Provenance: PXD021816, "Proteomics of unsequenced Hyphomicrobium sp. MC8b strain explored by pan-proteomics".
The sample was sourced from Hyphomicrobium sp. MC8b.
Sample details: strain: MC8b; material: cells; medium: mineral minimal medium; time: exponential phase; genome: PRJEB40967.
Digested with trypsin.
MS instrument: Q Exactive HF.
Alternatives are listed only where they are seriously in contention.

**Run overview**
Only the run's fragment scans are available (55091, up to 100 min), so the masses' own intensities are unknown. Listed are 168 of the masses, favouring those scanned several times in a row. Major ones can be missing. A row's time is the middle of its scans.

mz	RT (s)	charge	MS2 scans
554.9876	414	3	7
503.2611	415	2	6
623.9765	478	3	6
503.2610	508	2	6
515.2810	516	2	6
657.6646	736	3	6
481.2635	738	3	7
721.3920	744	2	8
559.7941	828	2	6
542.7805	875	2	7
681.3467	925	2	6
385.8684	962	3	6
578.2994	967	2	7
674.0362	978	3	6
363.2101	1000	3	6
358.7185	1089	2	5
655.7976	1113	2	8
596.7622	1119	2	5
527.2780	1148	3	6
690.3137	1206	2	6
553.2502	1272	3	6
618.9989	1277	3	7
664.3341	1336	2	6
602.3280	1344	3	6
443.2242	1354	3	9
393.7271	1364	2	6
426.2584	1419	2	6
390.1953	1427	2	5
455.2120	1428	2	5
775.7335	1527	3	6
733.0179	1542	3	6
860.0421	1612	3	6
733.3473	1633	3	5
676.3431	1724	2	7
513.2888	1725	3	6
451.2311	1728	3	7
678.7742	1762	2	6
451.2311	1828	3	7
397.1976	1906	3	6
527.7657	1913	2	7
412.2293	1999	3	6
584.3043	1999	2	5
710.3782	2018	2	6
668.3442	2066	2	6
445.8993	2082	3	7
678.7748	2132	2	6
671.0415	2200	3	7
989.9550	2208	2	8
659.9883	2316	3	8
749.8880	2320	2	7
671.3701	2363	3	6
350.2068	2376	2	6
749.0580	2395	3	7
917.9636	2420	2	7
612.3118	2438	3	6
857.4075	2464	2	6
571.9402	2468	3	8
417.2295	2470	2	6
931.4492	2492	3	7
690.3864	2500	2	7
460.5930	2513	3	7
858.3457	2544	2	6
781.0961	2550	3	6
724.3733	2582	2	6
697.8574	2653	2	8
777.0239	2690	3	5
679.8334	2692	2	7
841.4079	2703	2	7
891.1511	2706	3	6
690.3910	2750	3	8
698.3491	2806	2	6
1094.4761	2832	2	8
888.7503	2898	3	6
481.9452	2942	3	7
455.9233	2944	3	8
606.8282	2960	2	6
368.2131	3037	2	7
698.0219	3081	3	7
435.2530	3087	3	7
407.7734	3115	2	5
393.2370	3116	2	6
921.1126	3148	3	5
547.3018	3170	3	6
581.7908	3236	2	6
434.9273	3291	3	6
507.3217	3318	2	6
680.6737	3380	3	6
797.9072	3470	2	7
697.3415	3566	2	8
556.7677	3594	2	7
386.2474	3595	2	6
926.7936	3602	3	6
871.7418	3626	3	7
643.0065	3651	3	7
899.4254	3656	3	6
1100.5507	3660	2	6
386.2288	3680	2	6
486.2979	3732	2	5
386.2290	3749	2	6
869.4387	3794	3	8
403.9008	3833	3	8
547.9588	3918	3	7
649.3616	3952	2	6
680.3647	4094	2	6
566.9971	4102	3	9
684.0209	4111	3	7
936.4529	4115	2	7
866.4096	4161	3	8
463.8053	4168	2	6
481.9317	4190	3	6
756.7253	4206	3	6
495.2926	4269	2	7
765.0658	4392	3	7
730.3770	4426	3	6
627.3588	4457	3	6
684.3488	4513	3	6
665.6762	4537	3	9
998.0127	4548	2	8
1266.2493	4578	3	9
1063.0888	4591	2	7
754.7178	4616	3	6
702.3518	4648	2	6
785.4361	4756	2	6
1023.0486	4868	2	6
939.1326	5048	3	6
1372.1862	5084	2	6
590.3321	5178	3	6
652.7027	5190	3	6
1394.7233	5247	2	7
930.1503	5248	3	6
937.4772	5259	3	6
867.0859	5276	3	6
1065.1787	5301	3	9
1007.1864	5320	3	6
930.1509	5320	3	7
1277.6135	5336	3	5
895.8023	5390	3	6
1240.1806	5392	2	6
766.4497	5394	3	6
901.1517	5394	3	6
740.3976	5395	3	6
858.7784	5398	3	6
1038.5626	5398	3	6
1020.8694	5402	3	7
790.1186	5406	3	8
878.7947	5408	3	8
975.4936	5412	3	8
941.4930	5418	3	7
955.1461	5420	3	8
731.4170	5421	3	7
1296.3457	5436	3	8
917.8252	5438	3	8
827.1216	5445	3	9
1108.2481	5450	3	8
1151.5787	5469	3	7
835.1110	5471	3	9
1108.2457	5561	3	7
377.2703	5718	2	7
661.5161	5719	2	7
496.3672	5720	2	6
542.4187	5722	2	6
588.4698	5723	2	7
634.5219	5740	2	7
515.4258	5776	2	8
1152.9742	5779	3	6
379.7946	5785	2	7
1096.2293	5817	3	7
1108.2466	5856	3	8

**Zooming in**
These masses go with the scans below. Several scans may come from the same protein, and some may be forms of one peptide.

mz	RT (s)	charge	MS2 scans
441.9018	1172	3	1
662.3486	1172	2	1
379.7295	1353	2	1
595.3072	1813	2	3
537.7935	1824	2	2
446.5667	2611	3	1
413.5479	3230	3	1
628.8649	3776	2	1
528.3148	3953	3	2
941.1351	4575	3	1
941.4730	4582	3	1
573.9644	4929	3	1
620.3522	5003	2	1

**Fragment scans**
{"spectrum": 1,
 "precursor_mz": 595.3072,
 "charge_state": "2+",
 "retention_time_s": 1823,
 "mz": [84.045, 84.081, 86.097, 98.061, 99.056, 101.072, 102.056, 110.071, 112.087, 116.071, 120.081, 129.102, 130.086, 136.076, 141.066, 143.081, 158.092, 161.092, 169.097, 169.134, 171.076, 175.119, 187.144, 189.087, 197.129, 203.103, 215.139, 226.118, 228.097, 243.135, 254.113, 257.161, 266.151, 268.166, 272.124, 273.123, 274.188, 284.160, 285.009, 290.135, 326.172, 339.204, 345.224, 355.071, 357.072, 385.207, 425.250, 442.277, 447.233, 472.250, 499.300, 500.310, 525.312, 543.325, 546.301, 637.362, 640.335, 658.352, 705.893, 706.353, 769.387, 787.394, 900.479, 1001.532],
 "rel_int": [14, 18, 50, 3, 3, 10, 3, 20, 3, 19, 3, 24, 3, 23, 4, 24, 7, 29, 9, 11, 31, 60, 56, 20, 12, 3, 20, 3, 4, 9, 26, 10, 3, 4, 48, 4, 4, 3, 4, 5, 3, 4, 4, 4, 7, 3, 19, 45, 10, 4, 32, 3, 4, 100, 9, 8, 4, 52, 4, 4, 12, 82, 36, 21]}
Matches:
1. TSTLEDTPAVR, probability 99%
Source protein: Large ribosomal subunit protein uL30 (rpmD, N0BCD3, Hyphomicrobium denitrificans)
Ions assigned:
84.045 → imm E-H2O
86.097 → imm L/I
102.056 → imm E
112.087 → imm R-NH3
158.092 → y1-NH3
161.092 → a2
169.097 → int. PA
171.076 → b2-H2O
175.119 → y1
187.144 → int. TL-CO
189.087 → b2
197.129 → int. TL-H2O
215.139 → int. TL
243.135 → int. LE
257.161 → y2-NH3
268.166 → int. PAV
272.124 → b3-H2O
274.188 → y2
290.135 → b3
345.224 → y3
385.207 → b4-H2O
425.250 → y4-NH3
442.277 → y4
525.312 → y5-H2O
543.325 → y5
640.335 → y6-H2O
658.352 → y6
769.387 → y7-H2O
787.394 → y7
900.479 → y8
1001.532 → y9

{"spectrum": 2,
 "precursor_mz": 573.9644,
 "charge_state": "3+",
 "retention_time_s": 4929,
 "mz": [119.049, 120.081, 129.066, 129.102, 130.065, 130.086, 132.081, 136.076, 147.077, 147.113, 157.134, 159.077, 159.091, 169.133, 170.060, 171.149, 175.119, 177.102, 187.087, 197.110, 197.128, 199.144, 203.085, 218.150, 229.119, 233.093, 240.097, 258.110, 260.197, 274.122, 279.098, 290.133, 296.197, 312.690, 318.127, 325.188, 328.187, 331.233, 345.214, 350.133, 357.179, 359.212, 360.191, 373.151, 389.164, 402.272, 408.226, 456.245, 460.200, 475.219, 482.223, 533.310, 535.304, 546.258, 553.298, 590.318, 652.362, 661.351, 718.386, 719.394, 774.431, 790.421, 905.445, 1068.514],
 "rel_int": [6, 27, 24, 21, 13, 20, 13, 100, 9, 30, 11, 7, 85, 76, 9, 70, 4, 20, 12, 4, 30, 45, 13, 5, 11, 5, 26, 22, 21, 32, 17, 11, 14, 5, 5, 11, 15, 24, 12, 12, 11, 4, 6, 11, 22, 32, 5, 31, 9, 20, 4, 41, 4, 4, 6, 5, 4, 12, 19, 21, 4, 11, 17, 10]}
Matches: unknown

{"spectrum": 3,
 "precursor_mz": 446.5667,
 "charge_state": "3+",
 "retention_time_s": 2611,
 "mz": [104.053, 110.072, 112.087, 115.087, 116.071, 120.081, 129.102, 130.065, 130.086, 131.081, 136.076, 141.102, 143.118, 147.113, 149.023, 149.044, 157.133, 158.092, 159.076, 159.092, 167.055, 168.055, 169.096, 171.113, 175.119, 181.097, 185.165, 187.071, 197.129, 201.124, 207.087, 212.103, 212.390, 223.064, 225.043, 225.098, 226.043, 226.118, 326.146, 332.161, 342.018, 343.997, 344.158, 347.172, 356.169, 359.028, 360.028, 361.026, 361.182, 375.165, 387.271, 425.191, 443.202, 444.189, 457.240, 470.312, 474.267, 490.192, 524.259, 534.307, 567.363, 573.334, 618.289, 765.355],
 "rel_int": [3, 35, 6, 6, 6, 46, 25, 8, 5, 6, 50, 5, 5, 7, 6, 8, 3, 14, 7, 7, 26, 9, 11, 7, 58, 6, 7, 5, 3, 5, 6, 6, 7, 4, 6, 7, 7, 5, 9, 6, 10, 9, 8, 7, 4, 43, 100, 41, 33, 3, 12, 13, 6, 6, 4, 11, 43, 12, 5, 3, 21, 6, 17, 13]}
Matches:
1. KPGGYDFVIGER, probability 90%
Source protein: ATP-binding cassette, subfamily B (SAMN04488557_1652, A0A1I7ND21, Hyphomicrobium facile)
Ions assigned:
112.087 → imm R-NH3
120.081 → imm F
136.076 → imm Y
158.092 → y1-NH3
175.119 → y1
181.097 → y3++
212.103 → int. PGG
344.158 → y3-NH3
361.182 → y3
375.165 → int. PGGY
457.240 → y4-NH3
474.267 → y4
490.192 → int. PGGYD
573.334 → y5
618.289 → b6
765.355 → b7

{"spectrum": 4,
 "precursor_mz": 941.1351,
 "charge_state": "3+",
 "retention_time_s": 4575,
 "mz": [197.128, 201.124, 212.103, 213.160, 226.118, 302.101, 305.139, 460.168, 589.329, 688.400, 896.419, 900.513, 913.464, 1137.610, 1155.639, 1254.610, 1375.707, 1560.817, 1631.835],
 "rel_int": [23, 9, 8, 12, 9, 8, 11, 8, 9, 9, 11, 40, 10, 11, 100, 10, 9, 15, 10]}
Matches:
1. WSDDAALTVVMAANGYPGTPQKGTEIK at M+1, probability 60%
Source protein: Phosphoribosylamine--glycine ligase (purD, A0A1I7NLM0, Hyphomicrobium facile), if the peptide is right
Ions assigned:
201.124 → int. TV
226.118 → int. PQ
900.513 → y8
1137.610 → y11-H2O
1155.639 → y11
1375.707 → y13
1560.817 → y15
1631.835 → y16

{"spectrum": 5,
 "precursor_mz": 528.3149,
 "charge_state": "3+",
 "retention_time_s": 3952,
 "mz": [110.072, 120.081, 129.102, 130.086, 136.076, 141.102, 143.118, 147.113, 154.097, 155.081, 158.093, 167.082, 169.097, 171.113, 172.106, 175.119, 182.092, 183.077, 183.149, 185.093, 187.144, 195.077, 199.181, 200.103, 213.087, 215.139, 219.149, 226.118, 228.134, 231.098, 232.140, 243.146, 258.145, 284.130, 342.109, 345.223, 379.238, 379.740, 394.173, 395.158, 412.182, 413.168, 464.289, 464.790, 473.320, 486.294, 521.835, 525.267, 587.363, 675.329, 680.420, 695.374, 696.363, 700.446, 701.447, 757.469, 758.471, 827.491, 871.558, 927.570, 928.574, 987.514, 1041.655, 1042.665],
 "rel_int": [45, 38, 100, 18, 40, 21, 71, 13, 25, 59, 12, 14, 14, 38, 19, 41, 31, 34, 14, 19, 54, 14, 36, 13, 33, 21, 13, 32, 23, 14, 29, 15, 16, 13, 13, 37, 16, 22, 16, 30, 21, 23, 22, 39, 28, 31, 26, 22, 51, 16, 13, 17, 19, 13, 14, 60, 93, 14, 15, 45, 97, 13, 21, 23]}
Matches:
1. QAETLIGLGLNKLGR, probability 99%
Source protein: Large ribosomal subunit protein uL30 (rpmD, N0BCD3, Hyphomicrobium denitrificans)
Ions assigned:
158.093 → y1-NH3
172.106 → a2
175.119 → y1
182.092 → b2-H2O
183.077 → b2-NH3
200.103 → b2
228.134 → int. GLG
232.140 → y2
345.223 → y3
379.238 → y7++
412.182 → b4-H2O
413.168 → b4-NH3
464.289 → y9++
473.320 → y4
525.267 → b5-H2O
587.363 → y5
695.374 → b7-H2O
696.363 → b7-NH3
700.446 → y6
757.469 → y7
927.570 → y9

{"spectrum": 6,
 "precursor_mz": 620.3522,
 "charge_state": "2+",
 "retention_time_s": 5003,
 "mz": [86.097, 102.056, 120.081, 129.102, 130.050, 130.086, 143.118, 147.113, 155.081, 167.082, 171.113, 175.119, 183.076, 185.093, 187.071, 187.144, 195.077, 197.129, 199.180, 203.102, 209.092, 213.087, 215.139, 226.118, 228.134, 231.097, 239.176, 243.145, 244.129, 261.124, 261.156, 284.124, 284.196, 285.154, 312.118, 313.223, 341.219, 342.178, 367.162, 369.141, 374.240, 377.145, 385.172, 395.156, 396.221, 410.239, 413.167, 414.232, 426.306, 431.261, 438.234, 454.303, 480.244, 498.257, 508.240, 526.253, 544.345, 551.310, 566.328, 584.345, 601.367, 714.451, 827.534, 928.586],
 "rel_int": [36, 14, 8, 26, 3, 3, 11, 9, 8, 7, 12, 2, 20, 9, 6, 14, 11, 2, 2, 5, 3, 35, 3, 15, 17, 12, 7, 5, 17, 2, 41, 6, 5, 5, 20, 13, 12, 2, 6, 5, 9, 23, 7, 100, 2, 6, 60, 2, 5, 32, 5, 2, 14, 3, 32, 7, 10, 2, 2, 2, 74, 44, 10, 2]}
Matches:
1. [-17.0265]-QAETLIGLGLNK, probability 99%
Source protein: Large ribosomal subunit protein uL30 (rpmD, N0BCD3, Hyphomicrobium denitrificans)
Ions assigned:
86.097 → imm L/I
102.056 → imm E
129.102 → y1-H2O
130.086 → y1-NH3
143.118 → int. IG-CO
147.113 → y1
155.081 → a2
171.113 → int. IG
183.076 → b2
187.144 → int. TL-CO
197.129 → int. TL-H2O
203.102 → int. ET-CO
213.087 → int. ET-H2O
215.139 → int. TL
228.134 → int. LN
231.097 → int. ET
243.145 → y2-H2O
244.129 → y2-NH3
261.156 → y2
284.124 → a3
284.196 → int. LIG
285.154 → int. GLN
312.118 → b3
341.219 → int. IGLG
374.240 → y3
385.172 → a4
395.156 → b4-H2O
413.167 → b4
414.232 → y4-NH3
431.261 → y4
498.257 → a5
508.240 → b5-H2O
526.253 → b5
544.345 → y5
584.345 → y6-NH3
601.367 → y6
714.451 → y7
827.534 → y8
928.586 → y9

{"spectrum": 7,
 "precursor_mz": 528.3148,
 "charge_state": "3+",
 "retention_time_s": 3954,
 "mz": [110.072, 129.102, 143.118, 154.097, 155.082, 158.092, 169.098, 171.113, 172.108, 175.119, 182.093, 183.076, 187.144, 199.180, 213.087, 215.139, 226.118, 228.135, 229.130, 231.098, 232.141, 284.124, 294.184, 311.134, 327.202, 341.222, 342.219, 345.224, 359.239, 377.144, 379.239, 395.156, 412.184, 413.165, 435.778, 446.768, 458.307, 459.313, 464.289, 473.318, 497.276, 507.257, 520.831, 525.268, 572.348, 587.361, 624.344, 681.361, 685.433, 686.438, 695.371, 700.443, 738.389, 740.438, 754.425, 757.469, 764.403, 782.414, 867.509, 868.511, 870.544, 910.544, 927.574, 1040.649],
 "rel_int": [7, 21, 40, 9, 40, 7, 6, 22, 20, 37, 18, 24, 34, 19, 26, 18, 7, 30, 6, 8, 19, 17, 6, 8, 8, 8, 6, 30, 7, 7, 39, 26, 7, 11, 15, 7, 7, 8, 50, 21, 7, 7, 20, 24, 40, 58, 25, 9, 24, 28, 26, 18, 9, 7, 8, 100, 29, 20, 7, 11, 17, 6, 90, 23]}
The same precursor as scan 5 and at about the same time. Recurring here: that scan's y3, y4, y5, y6, y7, y7++, y9 and y9++.
Matches:
1. QAETLIGLGLNKLGR, probability 99%
Source protein: Large ribosomal subunit protein uL30 (rpmD, N0BCD3, Hyphomicrobium denitrificans)
Ions assigned:
143.118 → int. IG-CO
158.092 → y1-NH3
171.113 → int. IG
172.108 → a2
175.119 → y1
182.093 → b2-H2O
183.076 → b2-NH3
187.144 → int. TL-CO
213.087 → int. ET-H2O
215.139 → int. TL
228.135 → int. LN
231.098 → int. ET
232.141 → y2
294.184 → y5++
311.134 → b3-H2O
345.224 → y3
379.239 → y7++
412.184 → b4-H2O
413.165 → b4-NH3
435.778 → y8++
464.289 → y9++
473.318 → y4
520.831 → y10++
525.268 → b5-H2O
587.361 → y5
695.371 → b7-H2O
700.443 → y6
740.438 → y7-NH3
757.469 → y7
870.544 → y8
910.544 → y9-NH3
927.574 → y9
1040.649 → y10

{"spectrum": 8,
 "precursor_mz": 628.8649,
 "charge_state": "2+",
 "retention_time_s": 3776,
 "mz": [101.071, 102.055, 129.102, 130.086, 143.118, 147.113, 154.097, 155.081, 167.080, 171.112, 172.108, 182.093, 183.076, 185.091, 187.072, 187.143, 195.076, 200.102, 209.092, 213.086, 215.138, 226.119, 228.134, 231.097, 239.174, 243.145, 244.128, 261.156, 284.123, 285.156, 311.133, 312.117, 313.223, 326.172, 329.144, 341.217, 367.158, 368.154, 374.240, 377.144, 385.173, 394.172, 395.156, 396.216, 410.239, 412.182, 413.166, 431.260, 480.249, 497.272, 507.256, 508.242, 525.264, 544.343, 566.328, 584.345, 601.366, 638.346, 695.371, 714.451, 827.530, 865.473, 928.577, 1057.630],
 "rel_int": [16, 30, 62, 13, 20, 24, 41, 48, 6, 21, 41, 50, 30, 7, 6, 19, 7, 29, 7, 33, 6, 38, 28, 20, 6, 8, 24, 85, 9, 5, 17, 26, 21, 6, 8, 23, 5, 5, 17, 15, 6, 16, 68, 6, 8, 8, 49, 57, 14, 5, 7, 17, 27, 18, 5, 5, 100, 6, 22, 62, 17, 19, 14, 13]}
Against scan 6, this peptide measures about 17.03 Da heavier. Recurring here: scan 6's y2, y3, y4, y5, y6, y7, y8 and y9. Moved by the same mass: scan 6's b2 to 200.102, b3 to 329.144.
Matches:
1. QAETLIGLGLNK, probability 99%
Source protein: Large ribosomal subunit protein uL30 (rpmD, N0BCD3, Hyphomicrobium denitrificans)
Ions assigned:
101.071 → a1
102.055 → imm E
129.102 → y1-H2O
130.086 → y1-NH3
143.118 → int. IG-CO
147.113 → y1
171.112 → int. IG
172.108 → a2
182.093 → b2-H2O
183.076 → b2-NH3
187.143 → int. TL-CO
200.102 → b2
213.086 → int. ET-H2O
215.138 → int. TL
228.134 → int. LN
231.097 → int. ET
243.145 → y2-H2O
244.128 → y2-NH3
261.156 → y2
285.156 → int. GLN
311.133 → b3-H2O
312.117 → b3-NH3
329.144 → b3
341.217 → int. IGLG
374.240 → y3
412.182 → b4-H2O
413.166 → b4-NH3
431.260 → y4
525.264 → b5-H2O
544.343 → y5
584.345 → y6-NH3
601.366 → y6
638.346 → b6-H2O
695.371 → b7-H2O
714.451 → y7
827.530 → y8
865.473 → b9-H2O
928.577 → y9
1057.630 → y10

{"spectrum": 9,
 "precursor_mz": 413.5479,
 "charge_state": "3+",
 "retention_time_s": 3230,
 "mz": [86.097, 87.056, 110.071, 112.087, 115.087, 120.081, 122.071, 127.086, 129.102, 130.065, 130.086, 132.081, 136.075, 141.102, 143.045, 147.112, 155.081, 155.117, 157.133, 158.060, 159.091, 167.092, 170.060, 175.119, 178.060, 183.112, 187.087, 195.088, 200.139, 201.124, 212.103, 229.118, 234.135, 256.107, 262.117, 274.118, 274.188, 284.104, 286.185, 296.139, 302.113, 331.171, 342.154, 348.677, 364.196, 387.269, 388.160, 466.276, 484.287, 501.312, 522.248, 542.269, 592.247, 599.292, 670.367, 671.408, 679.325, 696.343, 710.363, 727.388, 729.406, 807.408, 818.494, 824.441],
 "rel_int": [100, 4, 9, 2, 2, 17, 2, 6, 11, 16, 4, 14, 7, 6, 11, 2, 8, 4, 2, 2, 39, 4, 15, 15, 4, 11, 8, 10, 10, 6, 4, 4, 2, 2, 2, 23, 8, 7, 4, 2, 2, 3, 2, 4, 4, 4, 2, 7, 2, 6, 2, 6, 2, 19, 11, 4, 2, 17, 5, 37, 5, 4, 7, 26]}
Matches:
1. IDWPGGFYRK, probability 99%
Source protein: Phosphoribosylamine--glycine ligase (purD, A0A1I7NLM0, Hyphomicrobium facile)
Ions assigned:
86.097 → imm L/I
112.087 → imm R-NH3
120.081 → imm F
127.086 → int. PG-CO
129.102 → y1-H2O
130.086 → y1-NH3
136.075 → imm Y
147.112 → y1
155.081 → int. PG
159.091 → imm W
201.124 → a2
212.103 → int. PGG
229.118 → b2
262.117 → int. GGF
274.118 → int. DW-CO
286.185 → y2-NH3
302.113 → int. DW
364.196 → y6++
466.276 → y3
670.367 → y5
710.363 → y6-NH3
727.388 → y6
807.408 → y7-NH3
824.441 → y7

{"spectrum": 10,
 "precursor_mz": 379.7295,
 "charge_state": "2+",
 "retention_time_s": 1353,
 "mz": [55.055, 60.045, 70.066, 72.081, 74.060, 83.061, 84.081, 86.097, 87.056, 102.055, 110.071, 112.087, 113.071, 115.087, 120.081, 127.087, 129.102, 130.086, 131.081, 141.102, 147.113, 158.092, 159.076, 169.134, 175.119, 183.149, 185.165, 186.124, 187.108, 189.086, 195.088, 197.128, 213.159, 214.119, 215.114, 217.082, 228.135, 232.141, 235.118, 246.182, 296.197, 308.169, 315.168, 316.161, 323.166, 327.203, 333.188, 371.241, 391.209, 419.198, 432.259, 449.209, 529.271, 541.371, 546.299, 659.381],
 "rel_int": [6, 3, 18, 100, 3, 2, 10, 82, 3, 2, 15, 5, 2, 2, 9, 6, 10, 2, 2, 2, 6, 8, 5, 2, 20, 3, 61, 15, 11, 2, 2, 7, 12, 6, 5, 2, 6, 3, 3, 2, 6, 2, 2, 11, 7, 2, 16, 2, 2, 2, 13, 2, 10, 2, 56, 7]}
Matches:
1. VLNVTGR, probability 99%
Source protein: Phosphoribosylamine--glycine ligase (purD, A0A1I7NLM0, Hyphomicrobium facile)
Ions assigned:
72.081 → imm V
74.060 → imm T
86.097 → imm L/I
87.056 → imm N
112.087 → imm R-NH3
131.081 → int. TG-CO
158.092 → y1-NH3
159.076 → int. TG
175.119 → y1
185.165 → a2
186.124 → int. NV-CO
213.159 → b2
214.119 → int. NV
215.114 → y2-NH3
228.135 → int. LN
232.141 → y2
315.168 → int. NVT
316.161 → y3-NH3
327.203 → b3
333.188 → y3
432.259 → y4
529.271 → y5-NH3
546.299 → y5
659.381 → y6

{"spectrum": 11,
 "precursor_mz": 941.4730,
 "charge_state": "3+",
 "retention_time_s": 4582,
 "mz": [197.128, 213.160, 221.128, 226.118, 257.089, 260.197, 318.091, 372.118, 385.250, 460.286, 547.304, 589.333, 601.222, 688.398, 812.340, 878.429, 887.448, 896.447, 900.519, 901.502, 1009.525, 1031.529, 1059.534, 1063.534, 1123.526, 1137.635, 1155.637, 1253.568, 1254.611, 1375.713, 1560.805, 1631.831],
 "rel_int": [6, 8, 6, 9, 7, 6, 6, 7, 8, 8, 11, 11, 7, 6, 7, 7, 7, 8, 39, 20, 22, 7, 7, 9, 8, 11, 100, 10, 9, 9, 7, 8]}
Matches:
1. WSDDAALTVVMAANGYPGTPQKGTEIK at M+2, probability 90%
Source protein: Phosphoribosylamine--glycine ligase (purD, A0A1I7NLM0, Hyphomicrobium facile)
Ions assigned:
226.118 → int. PQ
260.197 → y2
318.091 → int. SDD
547.304 → y5
900.519 → y8
1031.529 → y20++
1137.635 → y11-H2O
1155.637 → y11
1375.713 → y13
1560.805 → y15
1631.831 → y16

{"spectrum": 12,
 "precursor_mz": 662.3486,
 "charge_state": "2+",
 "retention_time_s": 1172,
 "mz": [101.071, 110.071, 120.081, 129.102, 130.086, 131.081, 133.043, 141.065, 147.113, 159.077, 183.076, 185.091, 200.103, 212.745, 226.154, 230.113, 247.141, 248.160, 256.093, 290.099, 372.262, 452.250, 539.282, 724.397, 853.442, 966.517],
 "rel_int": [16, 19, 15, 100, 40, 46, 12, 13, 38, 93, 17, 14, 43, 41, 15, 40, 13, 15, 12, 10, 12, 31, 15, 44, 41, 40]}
Matches:
1. SAAQLEGSKGFTK, probability 99%
Source protein: Phosphoribosylamine--glycine ligase (purD, A0A1I7NLM0, Hyphomicrobium facile)
Ions assigned:
101.071 → imm Q
120.081 → imm F
129.102 → y1-H2O
130.086 → y1-NH3
131.081 → a2
141.065 → b2-H2O
147.113 → y1
159.077 → b2
200.103 → int. AQ
230.113 → b3
248.160 → y2
452.250 → y4
539.282 → y10-NH3++
724.397 → y7
853.442 → y8
966.517 → y9

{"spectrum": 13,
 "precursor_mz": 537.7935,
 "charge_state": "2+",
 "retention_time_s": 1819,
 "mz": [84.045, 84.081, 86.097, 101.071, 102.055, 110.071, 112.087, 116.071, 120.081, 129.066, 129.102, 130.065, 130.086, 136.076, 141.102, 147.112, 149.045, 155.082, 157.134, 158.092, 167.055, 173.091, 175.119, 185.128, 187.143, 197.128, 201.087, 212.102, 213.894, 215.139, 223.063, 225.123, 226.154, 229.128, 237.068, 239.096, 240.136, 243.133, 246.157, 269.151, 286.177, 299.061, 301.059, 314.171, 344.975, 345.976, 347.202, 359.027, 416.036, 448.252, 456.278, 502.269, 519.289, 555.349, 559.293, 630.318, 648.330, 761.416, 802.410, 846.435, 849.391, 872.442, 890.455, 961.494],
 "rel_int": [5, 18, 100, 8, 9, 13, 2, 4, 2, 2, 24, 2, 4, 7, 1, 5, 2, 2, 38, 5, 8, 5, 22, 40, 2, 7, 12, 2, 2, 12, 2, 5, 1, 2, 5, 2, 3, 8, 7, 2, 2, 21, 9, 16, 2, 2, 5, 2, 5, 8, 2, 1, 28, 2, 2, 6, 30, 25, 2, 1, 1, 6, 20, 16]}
Matches:
1. IAELEATTAR, probability 99%
Source protein: Porin domain-containing protein (HYPDE_30228, N0BC62, Hyphomicrobium denitrificans)
Ions assigned:
84.045 → imm E-H2O
86.097 → imm L/I
102.055 → imm E
112.087 → imm R-NH3
155.082 → int. AT-H2O
157.134 → a2
158.092 → y1-NH3
173.091 → int. AT
175.119 → y1
185.128 → b2
201.087 → int. AE
215.139 → int. EL-CO
225.123 → int. EL-H2O
229.128 → y2-NH3
243.133 → int. EL
246.157 → y2
286.177 → a3
314.171 → b3
347.202 → y3
448.252 → y4
519.289 → y5
630.318 → y6-H2O
648.330 → y6
761.416 → y7
872.442 → y8-H2O
890.455 → y8
961.494 → y9

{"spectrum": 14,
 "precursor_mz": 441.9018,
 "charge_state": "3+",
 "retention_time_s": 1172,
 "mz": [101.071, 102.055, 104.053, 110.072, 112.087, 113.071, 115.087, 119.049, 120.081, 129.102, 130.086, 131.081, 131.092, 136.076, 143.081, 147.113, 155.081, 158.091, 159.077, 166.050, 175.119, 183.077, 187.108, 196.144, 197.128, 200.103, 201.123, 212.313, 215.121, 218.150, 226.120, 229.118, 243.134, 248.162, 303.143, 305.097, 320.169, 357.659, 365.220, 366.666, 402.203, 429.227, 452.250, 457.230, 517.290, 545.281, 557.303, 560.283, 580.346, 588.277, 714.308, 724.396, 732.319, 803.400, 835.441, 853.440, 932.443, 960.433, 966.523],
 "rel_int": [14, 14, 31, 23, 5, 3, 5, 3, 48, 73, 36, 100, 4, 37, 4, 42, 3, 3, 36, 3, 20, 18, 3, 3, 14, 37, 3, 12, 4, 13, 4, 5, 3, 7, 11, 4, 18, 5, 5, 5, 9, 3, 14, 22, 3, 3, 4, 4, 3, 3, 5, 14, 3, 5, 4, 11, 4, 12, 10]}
Same neutral mass as scan 12, at another charge and at about the same time. The peaks in common include that scan's b2, y1, y2, y4, y7, y8 and y9.
Matches:
1. SAAQLEGSKGFTK, probability 99%
Source protein: Phosphoribosylamine--glycine ligase (purD, A0A1I7NLM0, Hyphomicrobium facile)
Ions assigned:
101.071 → imm Q
102.055 → imm E
120.081 → imm F
129.102 → y1-H2O
130.086 → y1-NH3
131.081 → a2
131.092 → y1-NH3 isotope
147.113 → y1
159.077 → b2
248.162 → y2
452.250 → y4
580.346 → y5
724.396 → y7
853.440 → y8
966.523 → y9

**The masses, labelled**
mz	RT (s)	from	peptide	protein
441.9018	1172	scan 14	SAAQLEGSKGFTK	purD
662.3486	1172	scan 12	SAAQLEGSKGFTK	purD
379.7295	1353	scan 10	VLNVTGR	purD
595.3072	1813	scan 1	TSTLEDTPAVR	rpmD
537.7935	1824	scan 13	IAELEATTAR	Porin domain-containing protein (N0BC62)
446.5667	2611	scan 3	KPGGYDFVIGER	ATP-binding cassette, subfamily B (A0A1I7ND21)
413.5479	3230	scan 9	IDWPGGFYRK	purD
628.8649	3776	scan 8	QAETLIGLGLNK	rpmD
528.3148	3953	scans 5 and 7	QAETLIGLGLNKLGR	rpmD
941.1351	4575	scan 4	WSDDAALTVVMAANGYPGTPQKGTEIK at M+1 (uncertain)	purD, if the peptide is right
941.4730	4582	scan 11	WSDDAALTVVMAANGYPGTPQKGTEIK at M+2	purD
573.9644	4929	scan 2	unassigned	-
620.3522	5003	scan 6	[-17.0265]-QAETLIGLGLNK	rpmD

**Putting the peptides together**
- Scans 1, 5, 6, 7 and 8: 3 peptides of Large ribosomal subunit protein uL30 (rpmD, N0BCD3, Hyphomicrobium denitrificans). These scans cover residues 22-47 of its 63 residues.
- Scans 9, 10, 11, 12 and 14: 4 peptides of Phosphoribosylamine--glycine ligase (purD, A0A1I7NLM0, Hyphomicrobium facile). These scans cover residues 95-107, 322-348, 380-386 and 404-413 of its 425 residues. Scan 4 may belong here too.